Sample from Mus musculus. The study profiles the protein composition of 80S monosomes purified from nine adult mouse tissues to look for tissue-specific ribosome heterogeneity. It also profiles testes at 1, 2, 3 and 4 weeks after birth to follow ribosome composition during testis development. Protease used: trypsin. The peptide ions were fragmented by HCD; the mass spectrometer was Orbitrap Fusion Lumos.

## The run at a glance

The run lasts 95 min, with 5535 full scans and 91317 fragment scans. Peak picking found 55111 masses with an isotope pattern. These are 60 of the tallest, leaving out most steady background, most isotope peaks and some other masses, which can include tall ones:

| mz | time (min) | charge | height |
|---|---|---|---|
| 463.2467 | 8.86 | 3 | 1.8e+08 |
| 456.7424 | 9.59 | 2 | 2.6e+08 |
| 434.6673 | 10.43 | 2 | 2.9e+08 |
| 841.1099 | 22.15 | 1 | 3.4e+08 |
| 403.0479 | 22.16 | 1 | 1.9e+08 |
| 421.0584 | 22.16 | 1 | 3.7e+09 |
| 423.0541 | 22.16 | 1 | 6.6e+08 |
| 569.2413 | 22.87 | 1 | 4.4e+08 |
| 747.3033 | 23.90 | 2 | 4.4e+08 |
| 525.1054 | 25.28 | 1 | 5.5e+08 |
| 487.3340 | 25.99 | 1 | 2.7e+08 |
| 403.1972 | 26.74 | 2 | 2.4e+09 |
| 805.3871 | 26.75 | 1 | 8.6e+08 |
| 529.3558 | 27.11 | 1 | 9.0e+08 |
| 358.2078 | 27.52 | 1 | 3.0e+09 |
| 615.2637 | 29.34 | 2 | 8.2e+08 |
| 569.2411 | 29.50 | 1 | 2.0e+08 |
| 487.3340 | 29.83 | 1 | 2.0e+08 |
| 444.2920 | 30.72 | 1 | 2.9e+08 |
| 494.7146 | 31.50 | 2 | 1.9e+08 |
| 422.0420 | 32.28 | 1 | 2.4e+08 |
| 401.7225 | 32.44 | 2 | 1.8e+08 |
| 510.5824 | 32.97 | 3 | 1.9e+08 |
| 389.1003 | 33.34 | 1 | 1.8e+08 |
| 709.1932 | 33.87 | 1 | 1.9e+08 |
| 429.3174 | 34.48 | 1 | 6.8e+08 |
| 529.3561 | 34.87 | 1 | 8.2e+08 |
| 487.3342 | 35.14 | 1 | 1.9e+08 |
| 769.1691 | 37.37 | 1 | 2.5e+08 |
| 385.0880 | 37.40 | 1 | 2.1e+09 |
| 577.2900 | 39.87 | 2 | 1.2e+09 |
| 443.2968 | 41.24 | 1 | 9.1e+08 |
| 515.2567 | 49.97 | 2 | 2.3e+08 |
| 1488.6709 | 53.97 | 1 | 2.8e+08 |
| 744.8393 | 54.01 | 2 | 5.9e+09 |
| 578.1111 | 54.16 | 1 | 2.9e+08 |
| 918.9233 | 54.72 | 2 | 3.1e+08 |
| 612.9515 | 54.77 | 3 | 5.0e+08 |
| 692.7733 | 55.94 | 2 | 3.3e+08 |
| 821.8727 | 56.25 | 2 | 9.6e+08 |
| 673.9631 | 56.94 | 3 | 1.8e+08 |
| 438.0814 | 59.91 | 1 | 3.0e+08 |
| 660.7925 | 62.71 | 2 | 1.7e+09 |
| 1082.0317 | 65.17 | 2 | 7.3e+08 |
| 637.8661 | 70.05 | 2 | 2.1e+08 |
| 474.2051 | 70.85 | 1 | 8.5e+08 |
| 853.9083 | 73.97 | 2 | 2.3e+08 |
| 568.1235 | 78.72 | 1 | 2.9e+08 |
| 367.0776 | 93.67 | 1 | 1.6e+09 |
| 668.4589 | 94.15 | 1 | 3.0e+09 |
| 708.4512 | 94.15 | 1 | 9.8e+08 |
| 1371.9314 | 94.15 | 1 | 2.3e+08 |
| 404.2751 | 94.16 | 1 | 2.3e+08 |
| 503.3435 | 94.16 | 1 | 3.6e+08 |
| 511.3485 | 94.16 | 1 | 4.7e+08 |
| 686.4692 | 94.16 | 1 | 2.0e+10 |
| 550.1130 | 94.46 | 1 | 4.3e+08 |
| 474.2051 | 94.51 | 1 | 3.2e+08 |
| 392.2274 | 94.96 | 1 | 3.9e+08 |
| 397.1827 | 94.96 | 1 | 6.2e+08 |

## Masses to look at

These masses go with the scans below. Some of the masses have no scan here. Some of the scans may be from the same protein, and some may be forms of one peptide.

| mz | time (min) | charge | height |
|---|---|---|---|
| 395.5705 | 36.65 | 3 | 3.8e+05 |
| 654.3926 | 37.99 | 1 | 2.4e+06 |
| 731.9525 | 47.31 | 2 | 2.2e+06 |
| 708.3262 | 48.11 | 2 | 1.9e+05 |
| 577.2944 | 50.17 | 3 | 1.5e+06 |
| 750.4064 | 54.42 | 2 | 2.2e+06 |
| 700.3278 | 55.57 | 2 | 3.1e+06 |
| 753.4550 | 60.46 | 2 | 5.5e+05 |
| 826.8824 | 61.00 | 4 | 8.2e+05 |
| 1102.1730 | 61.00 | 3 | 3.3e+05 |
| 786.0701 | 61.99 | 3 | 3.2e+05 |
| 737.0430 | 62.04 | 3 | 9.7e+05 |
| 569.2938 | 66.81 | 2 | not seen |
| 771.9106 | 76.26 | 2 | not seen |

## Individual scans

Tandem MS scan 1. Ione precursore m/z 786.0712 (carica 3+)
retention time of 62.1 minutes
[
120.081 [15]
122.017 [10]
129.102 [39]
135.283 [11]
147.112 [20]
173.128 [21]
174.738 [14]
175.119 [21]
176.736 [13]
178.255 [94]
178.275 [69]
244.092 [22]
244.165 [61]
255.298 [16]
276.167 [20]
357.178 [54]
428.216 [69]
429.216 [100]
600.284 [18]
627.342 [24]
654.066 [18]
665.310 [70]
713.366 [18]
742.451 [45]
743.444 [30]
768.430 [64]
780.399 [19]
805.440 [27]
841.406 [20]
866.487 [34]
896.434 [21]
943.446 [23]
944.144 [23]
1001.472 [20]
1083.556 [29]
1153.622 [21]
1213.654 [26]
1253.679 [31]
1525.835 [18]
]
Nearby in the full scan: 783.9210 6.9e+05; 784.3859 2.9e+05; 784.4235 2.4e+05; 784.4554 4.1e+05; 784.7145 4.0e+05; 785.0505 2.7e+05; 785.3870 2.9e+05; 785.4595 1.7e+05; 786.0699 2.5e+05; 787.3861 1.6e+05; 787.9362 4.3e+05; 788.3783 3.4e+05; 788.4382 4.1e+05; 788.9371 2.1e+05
Candidates:
1) QREADIQNFTSFISKDSIQK via the M+1 peak, 0.85
2) none of these, 0.15
Source protein: Enoyl-CoA delta isomerase 1, mitochondrial (Eci1, P42125)
Identified fragments:
* 147.112 = y1
* 805.440 = y7
* 1253.679 = y11
* 627.342 = y11(2+)
* 600.284 = b5
* 713.366 = b6
* 357.178 = b6(2+)
* 841.406 = b7
* 129.102 = y1-H2O
* 120.081 = imm(F)

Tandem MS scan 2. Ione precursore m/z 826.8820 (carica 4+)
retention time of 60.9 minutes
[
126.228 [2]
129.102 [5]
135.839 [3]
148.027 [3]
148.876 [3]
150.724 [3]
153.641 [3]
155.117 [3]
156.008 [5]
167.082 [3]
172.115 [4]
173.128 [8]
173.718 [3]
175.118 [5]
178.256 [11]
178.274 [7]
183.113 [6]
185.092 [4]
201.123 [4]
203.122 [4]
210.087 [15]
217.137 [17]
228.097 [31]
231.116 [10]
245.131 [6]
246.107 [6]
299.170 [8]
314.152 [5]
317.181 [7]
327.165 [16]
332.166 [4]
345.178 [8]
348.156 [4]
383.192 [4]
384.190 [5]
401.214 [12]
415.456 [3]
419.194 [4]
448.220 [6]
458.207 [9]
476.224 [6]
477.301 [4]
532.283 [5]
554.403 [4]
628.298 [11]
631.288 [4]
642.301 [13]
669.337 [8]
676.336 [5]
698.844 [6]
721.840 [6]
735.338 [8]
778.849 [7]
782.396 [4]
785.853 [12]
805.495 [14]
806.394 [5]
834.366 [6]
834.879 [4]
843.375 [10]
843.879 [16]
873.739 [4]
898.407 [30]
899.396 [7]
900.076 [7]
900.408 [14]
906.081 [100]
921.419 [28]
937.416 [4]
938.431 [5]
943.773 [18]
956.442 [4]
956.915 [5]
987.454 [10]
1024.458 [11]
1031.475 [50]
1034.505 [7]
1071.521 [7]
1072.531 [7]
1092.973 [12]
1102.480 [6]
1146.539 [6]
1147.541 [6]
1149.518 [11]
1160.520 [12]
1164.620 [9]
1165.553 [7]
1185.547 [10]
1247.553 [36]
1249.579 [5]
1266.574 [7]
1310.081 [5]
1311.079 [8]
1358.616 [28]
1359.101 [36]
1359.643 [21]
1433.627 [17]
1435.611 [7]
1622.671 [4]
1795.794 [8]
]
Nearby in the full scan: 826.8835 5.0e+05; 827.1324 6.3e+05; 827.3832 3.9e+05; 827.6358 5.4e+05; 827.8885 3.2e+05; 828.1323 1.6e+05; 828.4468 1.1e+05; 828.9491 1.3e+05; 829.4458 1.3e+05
Candidates:
1) GSTVMIPSYALHHDPQHWSEPEEFQPER, 0.99
Source protein: Cytochrome P450 3A11 (Cyp3a11, Q64459)
Identified fragments:
* 175.118 = y1
* 401.214 = y3
* 676.336 = y5
* 1031.475 = y8
* 1160.520 = y9
* 1247.553 = y10
* 1433.627 = y11
* 785.853 = y12(2+)
* 1795.794 = y14
* 898.407 = y14(2+)
* 1024.458 = y16(2+)
* 1092.973 = y17(2+)
* 1149.518 = y18(2+)
* 1266.574 = y20(2+)
* 1310.081 = y21(2+)
* 873.739 = y21(3+)
* 1358.616 = y22(2+)
* 906.081 = y22(3+)
* 943.773 = y23(3+)
* 987.454 = y24(3+)
* 246.107 = b3
* 345.178 = b4
* 476.224 = b5
* 384.190 = y3-NH3
* 228.097 = b3-H2O
* 327.165 = b4-H2O
* 458.207 = b5-H2O
* 317.181 = a4
* 448.220 = a5
* 167.082 = int(PS-H2O)
* 173.128 = int(TV-CO)
* 183.113 = int(TV-H2O)
* 185.092 = int(PS)
* 201.123 = int(TV)
* 203.122 = int(VM-CO)
* 217.137 = int(MI-CO)
* 231.116 = int(VM)
* 245.131 = int(MI)
* 314.152 = int(TVM-H2O)
* 332.166 = int(TVM)
* 348.156 = int(PSY)
* 419.194 = int(STVM)
* 669.337 = int(PSYALH)

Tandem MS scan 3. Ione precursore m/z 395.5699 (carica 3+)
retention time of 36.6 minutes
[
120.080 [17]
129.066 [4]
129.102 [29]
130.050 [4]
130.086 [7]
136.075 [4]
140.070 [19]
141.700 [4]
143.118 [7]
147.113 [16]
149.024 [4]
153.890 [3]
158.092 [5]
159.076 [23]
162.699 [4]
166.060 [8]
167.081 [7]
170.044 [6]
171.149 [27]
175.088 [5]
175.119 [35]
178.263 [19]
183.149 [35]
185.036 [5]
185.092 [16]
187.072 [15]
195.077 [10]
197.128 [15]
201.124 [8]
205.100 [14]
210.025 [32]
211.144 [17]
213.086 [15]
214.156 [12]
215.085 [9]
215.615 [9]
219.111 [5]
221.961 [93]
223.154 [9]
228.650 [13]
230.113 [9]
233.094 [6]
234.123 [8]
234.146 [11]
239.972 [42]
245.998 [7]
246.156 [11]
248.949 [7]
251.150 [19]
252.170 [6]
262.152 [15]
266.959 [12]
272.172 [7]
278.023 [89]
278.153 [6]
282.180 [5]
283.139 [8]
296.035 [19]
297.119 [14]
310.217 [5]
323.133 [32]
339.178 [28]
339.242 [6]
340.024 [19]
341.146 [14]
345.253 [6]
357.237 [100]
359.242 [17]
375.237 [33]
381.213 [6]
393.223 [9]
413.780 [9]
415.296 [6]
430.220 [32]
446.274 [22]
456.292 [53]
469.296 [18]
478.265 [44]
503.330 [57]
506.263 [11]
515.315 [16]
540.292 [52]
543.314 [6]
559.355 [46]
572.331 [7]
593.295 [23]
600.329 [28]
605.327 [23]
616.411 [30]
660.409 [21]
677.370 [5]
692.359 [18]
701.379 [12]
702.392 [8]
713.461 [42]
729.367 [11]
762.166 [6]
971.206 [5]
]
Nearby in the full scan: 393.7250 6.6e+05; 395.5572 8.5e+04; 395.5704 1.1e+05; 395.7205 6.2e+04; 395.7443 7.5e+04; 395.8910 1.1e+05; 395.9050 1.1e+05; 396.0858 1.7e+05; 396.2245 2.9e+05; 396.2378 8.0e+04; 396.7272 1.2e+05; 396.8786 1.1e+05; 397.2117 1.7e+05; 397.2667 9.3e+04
Candidates:
1) ETQIPLKLSR, 0.50
2) ETQIPLKISR, 0.50
Source protein: Cytochrome P450 3A11 (Cyp3a11, Q64459) (or a close relative)
Identified fragments (first sequence):
* 175.119 = y1
* 262.152 = y2
* 375.237 = y3
* 503.330 = y4
* 252.170 = y4(2+)
* 616.411 = y5
* 713.461 = y6
* 357.237 = y6(2+)
* 413.780 = y7(2+)
* 158.092 = y1-NH3
* 469.296 = y8-NH3(2+)
* 213.086 = b2-H2O
* 341.146 = b3-H2O
* 339.242 = int(PLK)
Probable co-eluting peptide: VVDPFSK, 2+, precursor 396.22. Ions: y1 147.113, y2 234.146, y3 381.213, y4 478.265, y5 593.295, y6 692.359

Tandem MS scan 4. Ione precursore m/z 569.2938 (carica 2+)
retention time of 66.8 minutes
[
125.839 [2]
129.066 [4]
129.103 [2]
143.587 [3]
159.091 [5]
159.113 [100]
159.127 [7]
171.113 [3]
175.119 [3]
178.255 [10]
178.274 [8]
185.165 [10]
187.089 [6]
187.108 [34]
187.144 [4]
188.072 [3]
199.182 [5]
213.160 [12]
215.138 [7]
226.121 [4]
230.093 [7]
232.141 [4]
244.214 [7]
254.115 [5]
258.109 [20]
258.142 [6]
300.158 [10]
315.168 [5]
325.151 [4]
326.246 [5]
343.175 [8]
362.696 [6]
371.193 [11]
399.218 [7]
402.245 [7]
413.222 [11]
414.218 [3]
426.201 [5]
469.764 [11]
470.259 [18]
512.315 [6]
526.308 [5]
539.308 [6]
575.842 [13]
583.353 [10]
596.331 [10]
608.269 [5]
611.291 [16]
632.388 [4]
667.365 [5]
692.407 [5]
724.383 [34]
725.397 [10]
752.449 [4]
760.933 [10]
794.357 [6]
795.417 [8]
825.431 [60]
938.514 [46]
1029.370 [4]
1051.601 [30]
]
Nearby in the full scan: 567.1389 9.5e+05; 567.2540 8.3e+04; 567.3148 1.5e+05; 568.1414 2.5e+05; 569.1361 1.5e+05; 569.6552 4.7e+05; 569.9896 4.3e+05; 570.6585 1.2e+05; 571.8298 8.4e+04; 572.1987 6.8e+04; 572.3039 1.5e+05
Candidates:
1) [+43.0058]-WLAIPDHSR, 0.40
2) none of these, 0.60
Source protein: Enoyl-CoA delta isomerase 1, mitochondrial (Eci1, P42125), if the peptide is right
Identified fragments:
* 175.119 = y1
* 611.291 = y5
* 724.383 = y6
* 362.696 = y6(2+)
* 795.417 = y7
* 230.093 = b1
* 343.175 = b2
* 414.218 = b3
* 159.091 = imm(W)

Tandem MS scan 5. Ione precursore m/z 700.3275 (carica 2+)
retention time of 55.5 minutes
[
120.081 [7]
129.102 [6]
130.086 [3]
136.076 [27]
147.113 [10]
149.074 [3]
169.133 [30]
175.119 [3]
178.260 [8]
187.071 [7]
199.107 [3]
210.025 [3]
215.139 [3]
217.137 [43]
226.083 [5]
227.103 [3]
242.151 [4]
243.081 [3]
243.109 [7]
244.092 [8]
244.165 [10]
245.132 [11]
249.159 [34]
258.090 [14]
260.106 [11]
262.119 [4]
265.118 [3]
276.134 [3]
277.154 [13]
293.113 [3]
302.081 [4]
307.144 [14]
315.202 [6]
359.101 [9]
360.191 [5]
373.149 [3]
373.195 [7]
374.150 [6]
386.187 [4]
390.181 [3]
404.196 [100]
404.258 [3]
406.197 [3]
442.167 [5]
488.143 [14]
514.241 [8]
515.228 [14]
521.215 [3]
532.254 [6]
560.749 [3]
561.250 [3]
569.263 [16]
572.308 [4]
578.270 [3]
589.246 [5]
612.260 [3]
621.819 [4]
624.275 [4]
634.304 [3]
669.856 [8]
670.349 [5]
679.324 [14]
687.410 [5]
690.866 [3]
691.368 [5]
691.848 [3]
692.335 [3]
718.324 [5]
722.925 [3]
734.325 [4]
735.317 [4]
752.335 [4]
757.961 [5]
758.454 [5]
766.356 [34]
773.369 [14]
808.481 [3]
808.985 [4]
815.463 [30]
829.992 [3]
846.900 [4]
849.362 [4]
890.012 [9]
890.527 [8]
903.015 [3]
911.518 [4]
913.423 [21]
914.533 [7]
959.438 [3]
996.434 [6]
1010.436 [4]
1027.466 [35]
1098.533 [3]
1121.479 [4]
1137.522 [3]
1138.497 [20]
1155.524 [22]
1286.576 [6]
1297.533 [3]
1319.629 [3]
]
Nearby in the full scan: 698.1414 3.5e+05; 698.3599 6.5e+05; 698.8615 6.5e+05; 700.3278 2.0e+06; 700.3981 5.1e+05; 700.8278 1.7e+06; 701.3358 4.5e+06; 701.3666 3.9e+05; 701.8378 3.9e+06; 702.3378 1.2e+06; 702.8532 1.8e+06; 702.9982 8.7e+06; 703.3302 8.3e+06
Candidates:
1) IMQNFSFQPC[+57.0215]K, 0.99
Source protein: Cytochrome P450 3A11 (Cyp3a11, Q64459)
Identified fragments:
* 147.113 = y1
* 307.144 = y2
* 404.196 = y3
* 532.254 = y4
* 679.324 = y5
* 766.356 = y6
* 913.423 = y7
* 1027.466 = y8
* 514.241 = y8(2+)
* 1155.524 = y9
* 578.270 = y9(2+)
* 1286.576 = y10
* 245.132 = b2
* 634.304 = b5
* 129.102 = y1-H2O
* 130.086 = y1-NH3
* 386.187 = y3-H2O
* 515.228 = y4-NH3
* 1010.436 = y8-NH3
* 1137.522 = y9-H2O
* 1138.497 = y9-NH3
* 569.263 = y9-H2O(2+)
* 217.137 = a2
* 243.109 = int(QN)
* 258.090 = int(PC[+57.0215])
* 260.106 = int(MQ)
* 262.119 = int(NF)
* 276.134 = int(FQ)
* 374.150 = int(MQN)
* 390.181 = int(QNF)
* 521.215 = int(MQNF)
* 120.081 = imm(F)

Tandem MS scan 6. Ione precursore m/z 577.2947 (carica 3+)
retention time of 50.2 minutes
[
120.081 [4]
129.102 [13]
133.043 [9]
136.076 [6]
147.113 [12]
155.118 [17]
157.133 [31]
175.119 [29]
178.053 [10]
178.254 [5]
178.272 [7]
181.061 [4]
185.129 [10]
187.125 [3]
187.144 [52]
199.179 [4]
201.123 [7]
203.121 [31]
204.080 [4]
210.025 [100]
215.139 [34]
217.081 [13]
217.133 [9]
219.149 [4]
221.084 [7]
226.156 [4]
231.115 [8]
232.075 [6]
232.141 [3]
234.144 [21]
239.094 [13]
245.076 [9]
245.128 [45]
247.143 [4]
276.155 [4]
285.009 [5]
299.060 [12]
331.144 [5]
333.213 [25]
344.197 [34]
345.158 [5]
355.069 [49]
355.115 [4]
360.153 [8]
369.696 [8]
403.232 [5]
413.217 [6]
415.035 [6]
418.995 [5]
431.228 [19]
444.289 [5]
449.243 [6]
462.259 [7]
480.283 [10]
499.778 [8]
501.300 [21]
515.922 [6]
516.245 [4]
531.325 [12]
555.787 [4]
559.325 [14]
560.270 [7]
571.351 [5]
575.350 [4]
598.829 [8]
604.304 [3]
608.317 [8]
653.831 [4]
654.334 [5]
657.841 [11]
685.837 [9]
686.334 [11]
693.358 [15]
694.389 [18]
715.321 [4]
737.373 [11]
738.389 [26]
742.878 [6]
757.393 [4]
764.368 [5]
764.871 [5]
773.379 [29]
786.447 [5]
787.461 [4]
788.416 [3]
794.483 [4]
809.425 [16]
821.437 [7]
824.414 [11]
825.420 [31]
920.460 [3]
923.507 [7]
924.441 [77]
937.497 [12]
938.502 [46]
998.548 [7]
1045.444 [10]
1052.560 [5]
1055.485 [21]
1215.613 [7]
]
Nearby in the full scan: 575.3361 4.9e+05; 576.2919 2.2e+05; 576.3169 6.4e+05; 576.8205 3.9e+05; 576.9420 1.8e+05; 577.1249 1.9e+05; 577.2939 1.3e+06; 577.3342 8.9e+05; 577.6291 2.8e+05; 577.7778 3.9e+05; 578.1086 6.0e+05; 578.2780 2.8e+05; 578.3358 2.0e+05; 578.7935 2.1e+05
Candidates:
1) ALC[+57.0215]AVYEHWVPKEK, 0.90
Source protein: UDP-glucose 6-dehydrogenase (Ugdh, O70475)
Identified fragments:
* 147.113 = y1
* 276.155 = y2
* 501.300 = y4
* 786.447 = y6
* 923.507 = y7
* 462.259 = y7(2+)
* 1052.560 = y8
* 1215.613 = y9
* 608.317 = y9(2+)
* 657.841 = y10(2+)
* 693.358 = y11(2+)
* 773.379 = y12(2+)
* 515.922 = y12(3+)
* 185.129 = b2
* 345.158 = b3
* 129.102 = y1-H2O
* 764.368 = y12-H2O(2+)
* 764.871 = y12-NH3(2+)
* 157.133 = a2
* 133.043 = imm(C(cam))
* 136.076 = imm(Y)
Probable co-eluting peptide: VMDDYSVIGR, 2+, precursor 577.78. Ions: y1 175.119, b2 231.115, y2 232.141, y4 444.289, y5 531.325, y6 694.389, y8 924.441, y9 1055.485

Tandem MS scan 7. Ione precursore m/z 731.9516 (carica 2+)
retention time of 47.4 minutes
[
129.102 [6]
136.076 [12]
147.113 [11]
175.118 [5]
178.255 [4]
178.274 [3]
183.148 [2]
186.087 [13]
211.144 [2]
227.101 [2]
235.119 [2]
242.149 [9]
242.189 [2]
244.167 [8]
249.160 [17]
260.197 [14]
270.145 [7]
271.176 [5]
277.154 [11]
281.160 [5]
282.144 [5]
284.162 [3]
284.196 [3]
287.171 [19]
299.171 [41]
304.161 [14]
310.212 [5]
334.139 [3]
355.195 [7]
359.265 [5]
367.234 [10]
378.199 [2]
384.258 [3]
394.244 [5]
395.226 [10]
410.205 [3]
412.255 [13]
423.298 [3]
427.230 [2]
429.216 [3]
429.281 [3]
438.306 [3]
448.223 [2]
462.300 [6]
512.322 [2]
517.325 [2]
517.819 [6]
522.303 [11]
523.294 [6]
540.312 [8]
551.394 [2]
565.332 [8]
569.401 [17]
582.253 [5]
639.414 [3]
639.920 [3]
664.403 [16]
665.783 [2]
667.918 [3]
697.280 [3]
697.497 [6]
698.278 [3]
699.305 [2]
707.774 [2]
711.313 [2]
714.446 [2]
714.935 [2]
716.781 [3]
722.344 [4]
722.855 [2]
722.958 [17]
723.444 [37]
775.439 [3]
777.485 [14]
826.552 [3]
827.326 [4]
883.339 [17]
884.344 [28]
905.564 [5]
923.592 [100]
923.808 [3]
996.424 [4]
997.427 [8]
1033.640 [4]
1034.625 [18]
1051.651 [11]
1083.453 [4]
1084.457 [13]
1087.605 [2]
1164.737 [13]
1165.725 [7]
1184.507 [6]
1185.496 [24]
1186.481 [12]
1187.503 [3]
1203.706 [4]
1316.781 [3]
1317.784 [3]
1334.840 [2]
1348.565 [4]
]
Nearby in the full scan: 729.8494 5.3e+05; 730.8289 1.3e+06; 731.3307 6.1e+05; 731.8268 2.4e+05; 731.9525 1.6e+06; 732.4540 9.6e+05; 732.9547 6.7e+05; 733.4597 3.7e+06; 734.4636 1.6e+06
Candidates:
1) QGLLQPEKPIVLK, 0.50
2) QGILQPEKPIVLK, 0.50
Source protein: Cytochrome P450 3A11 (Cyp3a11, Q64459) (or a close relative)
Identified fragments (first sequence):
* 147.113 = y1
* 260.197 = y2
* 359.265 = y3
* 569.401 = y5
* 697.497 = y6
* 923.592 = y8
* 462.300 = y8(2+)
* 1051.651 = y9
* 1164.737 = y10
* 639.414 = y11(2+)
* 1334.840 = y12
* 667.918 = y12(2+)
* 186.087 = b2
* 299.171 = b3
* 412.255 = b4
* 540.312 = b5
* 1203.706 = b11
* 1316.781 = b12
* 129.102 = y1-H2O
* 1033.640 = y9-H2O
* 1034.625 = y9-NH3
* 517.325 = y9-H2O(2+)
* 517.819 = y9-NH3(2+)
* 281.160 = b3-H2O
* 282.144 = b3-NH3
* 394.244 = b4-H2O
* 395.226 = b4-NH3
* 522.303 = b5-H2O
* 1087.605 = b10-NH3
* 271.176 = a3
* 384.258 = a4
* 512.322 = a5
* 723.444 = p-NH3(2+)
* 183.148 = int(PI-CO)
* 211.144 = int(PI)
* 227.101 = int(PE)
* 242.149 = int(LQ)
* 284.196 = int(GLL)
* 310.212 = int(PIV)
* 355.195 = int(PEK)
* 423.298 = int(PIVL)
* 438.306 = int(KPIV)
* 565.332 = int(PEKPI)
* 664.403 = int(PEKPIV)
* 639.920 = y11(2+) isotope
* 1317.784 = b12 isotope
Probable co-eluting peptide: IYTSIGEDYDER, 2+, precursor 730.83. Ions: y1 175.118, b2 277.154, y2 304.161, y4 582.253, y5 697.280, y7 883.339, y8 996.424, y9 1083.453, y10 1184.507

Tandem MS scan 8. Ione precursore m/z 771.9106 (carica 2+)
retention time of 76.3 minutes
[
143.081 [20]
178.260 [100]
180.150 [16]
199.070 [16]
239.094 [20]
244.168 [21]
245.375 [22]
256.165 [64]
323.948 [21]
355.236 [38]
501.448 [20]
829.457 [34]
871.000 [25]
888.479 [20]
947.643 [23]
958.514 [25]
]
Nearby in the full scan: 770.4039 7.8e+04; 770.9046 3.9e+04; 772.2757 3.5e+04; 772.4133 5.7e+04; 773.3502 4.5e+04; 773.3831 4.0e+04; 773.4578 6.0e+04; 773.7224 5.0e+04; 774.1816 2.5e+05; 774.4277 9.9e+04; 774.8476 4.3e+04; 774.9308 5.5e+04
Candidates:
1) [+43.0058]-VLVETEGPAGVAVMK, 0.40
2) none of these, 0.60
Source protein: Enoyl-CoA delta isomerase 1, mitochondrial (Eci1, P42125), if the peptide is right
Identified fragments:
* 829.457 = y9
* 143.081 = b1
* 256.165 = b2
* 355.236 = b3

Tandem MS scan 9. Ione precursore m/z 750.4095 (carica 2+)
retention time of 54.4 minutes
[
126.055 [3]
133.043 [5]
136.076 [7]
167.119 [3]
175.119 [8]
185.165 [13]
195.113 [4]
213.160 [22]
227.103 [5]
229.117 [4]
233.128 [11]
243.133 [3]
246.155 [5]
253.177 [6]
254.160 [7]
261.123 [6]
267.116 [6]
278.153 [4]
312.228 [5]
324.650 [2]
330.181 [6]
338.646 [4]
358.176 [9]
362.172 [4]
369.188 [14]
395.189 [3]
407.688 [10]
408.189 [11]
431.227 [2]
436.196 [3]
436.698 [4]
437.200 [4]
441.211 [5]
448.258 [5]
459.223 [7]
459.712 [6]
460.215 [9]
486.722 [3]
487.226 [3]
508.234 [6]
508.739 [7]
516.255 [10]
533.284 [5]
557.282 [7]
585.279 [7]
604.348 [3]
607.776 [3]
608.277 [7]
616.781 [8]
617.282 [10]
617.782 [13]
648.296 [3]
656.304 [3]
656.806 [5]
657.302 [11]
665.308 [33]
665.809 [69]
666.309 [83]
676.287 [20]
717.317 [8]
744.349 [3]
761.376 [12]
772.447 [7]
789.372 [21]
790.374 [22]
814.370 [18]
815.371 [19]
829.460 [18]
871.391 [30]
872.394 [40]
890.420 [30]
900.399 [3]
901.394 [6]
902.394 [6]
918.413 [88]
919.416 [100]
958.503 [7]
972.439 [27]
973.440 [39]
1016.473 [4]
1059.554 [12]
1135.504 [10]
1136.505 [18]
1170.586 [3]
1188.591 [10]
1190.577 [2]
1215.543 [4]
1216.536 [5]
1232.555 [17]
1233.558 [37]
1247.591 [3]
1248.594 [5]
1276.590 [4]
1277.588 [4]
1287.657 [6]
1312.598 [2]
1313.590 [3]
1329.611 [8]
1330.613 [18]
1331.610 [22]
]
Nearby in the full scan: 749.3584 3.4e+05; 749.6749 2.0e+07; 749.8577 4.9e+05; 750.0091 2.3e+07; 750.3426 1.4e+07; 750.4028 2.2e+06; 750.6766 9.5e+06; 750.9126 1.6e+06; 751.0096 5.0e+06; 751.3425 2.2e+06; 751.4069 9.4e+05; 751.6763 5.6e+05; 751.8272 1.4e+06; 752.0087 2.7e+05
Candidates:
1) VLVETEGPAGVAVMK, 0.90
Source protein: Enoyl-CoA delta isomerase 1, mitochondrial (Eci1, P42125)
Identified fragments:
* 278.153 = y2
* 448.258 = y4
* 604.348 = y6
* 829.460 = y9
* 958.503 = y10
* 1059.554 = y11
* 1188.591 = y12
* 1287.657 = y13
* 213.160 = b2
* 312.228 = b3
* 261.123 = y2-NH3
* 431.227 = y4-NH3
* 1170.586 = y12-H2O
* 185.165 = a2

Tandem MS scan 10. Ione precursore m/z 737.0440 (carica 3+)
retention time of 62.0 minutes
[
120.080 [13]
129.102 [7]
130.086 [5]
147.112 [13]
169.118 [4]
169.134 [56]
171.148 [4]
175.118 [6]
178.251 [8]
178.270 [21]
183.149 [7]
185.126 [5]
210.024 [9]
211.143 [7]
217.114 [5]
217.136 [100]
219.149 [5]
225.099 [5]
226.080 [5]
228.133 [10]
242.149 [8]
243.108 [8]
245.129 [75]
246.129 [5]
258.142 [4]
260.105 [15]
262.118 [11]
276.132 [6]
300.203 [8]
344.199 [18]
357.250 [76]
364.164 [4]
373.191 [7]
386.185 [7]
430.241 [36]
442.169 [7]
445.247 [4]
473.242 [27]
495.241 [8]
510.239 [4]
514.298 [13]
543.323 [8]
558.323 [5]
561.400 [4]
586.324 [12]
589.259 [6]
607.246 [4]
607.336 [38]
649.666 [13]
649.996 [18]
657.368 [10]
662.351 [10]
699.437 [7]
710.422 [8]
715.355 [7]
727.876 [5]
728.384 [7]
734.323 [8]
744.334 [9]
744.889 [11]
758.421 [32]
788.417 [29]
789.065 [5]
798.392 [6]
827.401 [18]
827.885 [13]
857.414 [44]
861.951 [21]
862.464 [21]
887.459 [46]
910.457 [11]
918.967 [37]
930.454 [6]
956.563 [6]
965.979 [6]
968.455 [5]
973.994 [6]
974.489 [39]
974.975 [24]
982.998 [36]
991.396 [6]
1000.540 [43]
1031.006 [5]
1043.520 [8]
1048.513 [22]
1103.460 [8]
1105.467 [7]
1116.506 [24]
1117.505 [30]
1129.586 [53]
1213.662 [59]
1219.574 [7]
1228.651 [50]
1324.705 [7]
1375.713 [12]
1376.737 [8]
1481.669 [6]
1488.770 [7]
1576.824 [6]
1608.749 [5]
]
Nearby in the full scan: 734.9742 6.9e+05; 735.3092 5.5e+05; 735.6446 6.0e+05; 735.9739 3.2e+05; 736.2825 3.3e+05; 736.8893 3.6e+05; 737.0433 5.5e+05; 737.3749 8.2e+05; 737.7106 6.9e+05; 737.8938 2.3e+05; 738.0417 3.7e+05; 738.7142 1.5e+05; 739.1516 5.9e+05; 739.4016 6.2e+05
Compared with scan 5, the neutral mass is about 809.47 Da heavier. Shared peaks include that scan's b2 and y1. Moved by the same mass, divided by the ion's charge: scan 5's y3 to 1213.662 (y10 here), y5 to 1488.770 (y12 here), y8(2+) to 918.967 (y15(2+) here), y9(2+) to 982.998 (y16(2+) here).
Candidates:
1) IMQNFSFQPC[+57.0215]KETQIPLK, 0.99
Source protein: Cytochrome P450 3A11 (Cyp3a11, Q64459)
Identified fragments:
* 147.112 = y1
* 357.250 = y3
* 699.437 = y6
* 956.563 = y8
* 1213.662 = y10
* 607.336 = y10(2+)
* 1488.770 = y12
* 744.889 = y12(2+)
* 788.417 = y13(2+)
* 861.951 = y14(2+)
* 918.967 = y15(2+)
* 982.998 = y16(2+)
* 1048.513 = y17(2+)
* 245.129 = b2
* 373.191 = b3
* 129.102 = y1-H2O
* 130.086 = y1-NH3
* 1324.705 = y11-NH3
* 662.351 = y11-H2O(2+)
* 910.457 = y15-NH3(2+)
* 973.994 = y16-H2O(2+)
* 974.489 = y16-NH3(2+)
* 217.136 = a2
* 386.185 = int(PC[+57.0215]K)
* 744.334 = int(PC[+57.0215]KETQ)
* 120.080 = imm(F)
Probable co-eluting peptide: PFVELETNLPASR, 2+, precursor 736.89. Ions: y1 175.118, y4 430.241, b4 473.242, y5 543.323, b5 586.324, y6 657.368, y8 887.459, b8 930.454, y9 1000.540, y10 1129.586, y11 1228.651, y12 1375.713

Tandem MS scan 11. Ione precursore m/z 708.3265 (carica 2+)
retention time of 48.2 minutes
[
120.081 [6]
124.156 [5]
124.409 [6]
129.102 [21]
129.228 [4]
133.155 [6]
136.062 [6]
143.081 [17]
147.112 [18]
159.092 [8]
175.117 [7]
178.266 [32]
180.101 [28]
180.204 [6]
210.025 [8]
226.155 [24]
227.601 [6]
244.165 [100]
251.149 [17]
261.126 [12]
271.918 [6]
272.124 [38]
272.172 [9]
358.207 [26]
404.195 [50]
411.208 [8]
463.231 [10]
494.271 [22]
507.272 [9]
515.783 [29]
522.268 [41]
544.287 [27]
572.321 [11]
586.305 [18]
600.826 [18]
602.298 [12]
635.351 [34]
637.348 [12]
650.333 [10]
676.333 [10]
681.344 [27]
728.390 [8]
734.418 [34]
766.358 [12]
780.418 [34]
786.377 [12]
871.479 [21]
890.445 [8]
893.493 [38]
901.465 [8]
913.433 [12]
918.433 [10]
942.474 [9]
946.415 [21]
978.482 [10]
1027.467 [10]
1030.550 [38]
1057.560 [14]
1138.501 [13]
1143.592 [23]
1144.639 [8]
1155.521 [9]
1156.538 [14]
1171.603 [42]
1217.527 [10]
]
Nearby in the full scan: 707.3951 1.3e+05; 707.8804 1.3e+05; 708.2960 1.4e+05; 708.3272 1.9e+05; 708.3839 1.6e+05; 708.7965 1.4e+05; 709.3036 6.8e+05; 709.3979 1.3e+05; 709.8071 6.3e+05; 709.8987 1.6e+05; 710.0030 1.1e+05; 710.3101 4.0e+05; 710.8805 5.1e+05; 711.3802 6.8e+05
Compared with scan 5, this peptide measures about 16.00 Da heavier. Shared peaks include scan 5's y1, y3, y6, y7, y8 and y9. Moved by the same mass: that scan's b2 to 261.126.
Candidates:
1) IM[+15.9949]QNFSFQPC[+57.0215]K, 0.85
2) none of these, 0.15
Source protein: Cytochrome P450 3A11 (Cyp3a11, Q64459)
Identified fragments:
* 147.112 = y1
* 404.195 = y3
* 766.358 = y6
* 913.433 = y7
* 1027.467 = y8
* 1155.521 = y9
* 261.126 = b2
* 129.102 = y1-H2O
* 1138.501 = y9-NH3
* 120.081 = imm(F)

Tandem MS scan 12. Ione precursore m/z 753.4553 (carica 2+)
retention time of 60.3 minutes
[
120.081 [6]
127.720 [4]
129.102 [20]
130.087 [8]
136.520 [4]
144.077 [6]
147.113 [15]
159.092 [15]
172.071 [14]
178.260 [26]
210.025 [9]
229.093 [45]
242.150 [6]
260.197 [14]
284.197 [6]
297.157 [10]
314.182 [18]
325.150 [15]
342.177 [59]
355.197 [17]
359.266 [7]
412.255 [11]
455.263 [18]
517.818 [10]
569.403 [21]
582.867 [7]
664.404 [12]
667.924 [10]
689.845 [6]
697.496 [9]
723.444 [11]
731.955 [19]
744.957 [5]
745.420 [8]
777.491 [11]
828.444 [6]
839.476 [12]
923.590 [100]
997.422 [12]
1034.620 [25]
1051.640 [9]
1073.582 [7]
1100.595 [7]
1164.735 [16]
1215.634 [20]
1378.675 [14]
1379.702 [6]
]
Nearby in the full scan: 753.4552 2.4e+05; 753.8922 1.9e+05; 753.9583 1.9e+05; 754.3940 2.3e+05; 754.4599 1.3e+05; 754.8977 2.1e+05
Candidates:
1) [+43.0058]-QGLLQPEKPIVLK, 0.75
2) [+43.0058]-QGILQPEKPIVLK, 0.15
Source protein: Cytochrome P450 3A11 (Cyp3a11, Q64459) (or a close relative)
Identified fragments (first sequence):
* 147.113 = y1
* 260.197 = y2
* 359.266 = y3
* 569.403 = y5
* 697.496 = y6
* 923.590 = y8
* 1164.735 = y10
* 582.867 = y10(2+)
* 667.924 = y12(2+)
* 172.071 = b1
* 229.093 = b2
* 342.177 = b3
* 455.263 = b4
* 129.102 = y1-H2O
* 130.087 = y1-NH3
* 1034.620 = y9-NH3
* 517.818 = y9-NH3(2+)
* 325.150 = b3-NH3
* 144.077 = a1
* 314.182 = a3
* 242.150 = int(LQ)
* 284.197 = int(GLL)
* 355.197 = int(PEK)
* 412.255 = int(GLLQ)
* 664.404 = int(PEKPIV)

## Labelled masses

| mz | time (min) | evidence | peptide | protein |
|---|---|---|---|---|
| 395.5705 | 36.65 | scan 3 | ETQIPLKLSR (I or L uncertain) | Cyp3a11 (or a close relative) |
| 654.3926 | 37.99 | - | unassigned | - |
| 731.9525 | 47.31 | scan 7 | QGLLQPEKPIVLK (I or L uncertain) | Cyp3a11 (or a close relative) |
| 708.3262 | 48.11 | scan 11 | IM[+15.9949]QNFSFQPC[+57.0215]K | Cyp3a11 |
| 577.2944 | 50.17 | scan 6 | ALC[+57.0215]AVYEHWVPKEK | Ugdh |
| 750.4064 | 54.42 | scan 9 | VLVETEGPAGVAVMK | Eci1 |
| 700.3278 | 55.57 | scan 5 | IMQNFSFQPC[+57.0215]K | Cyp3a11 |
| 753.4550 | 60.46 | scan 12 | [+43.0058]-QGLLQPEKPIVLK (I or L uncertain) | Cyp3a11 (or a close relative) |
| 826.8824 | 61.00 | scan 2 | GSTVMIPSYALHHDPQHWSEPEEFQPER | Cyp3a11 |
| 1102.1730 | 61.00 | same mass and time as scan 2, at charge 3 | GSTVMIPSYALHHDPQHWSEPEEFQPER | Cyp3a11 |
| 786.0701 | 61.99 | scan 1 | QREADIQNFTSFISKDSIQK via the M+1 peak | Eci1 |
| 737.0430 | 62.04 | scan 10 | IMQNFSFQPC[+57.0215]KETQIPLK | Cyp3a11 |
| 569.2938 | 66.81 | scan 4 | [+43.0058]-WLAIPDHSR (only a guess) | Eci1, if the peptide is right |
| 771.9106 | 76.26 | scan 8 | [+43.0058]-VLVETEGPAGVAVMK (only a guess) | Eci1, if the peptide is right |

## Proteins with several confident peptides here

- Scans 1 and 9: 2 peptides of Enoyl-CoA delta isomerase 1, mitochondrial (Eci1, P42125). These scans cover residues 34-48 and 256-275 of its 289 residues. Scans 4 and 8 may belong here too.
- Scans 2, 3, 5, 7, 10, 11 and 12: 5 peptides of Cytochrome P450 3A11 (Cyp3a11, Q64459). These scans cover residues 392-419 and 460-493 of its 504 residues. 2 of the peptides could also come from a close relative.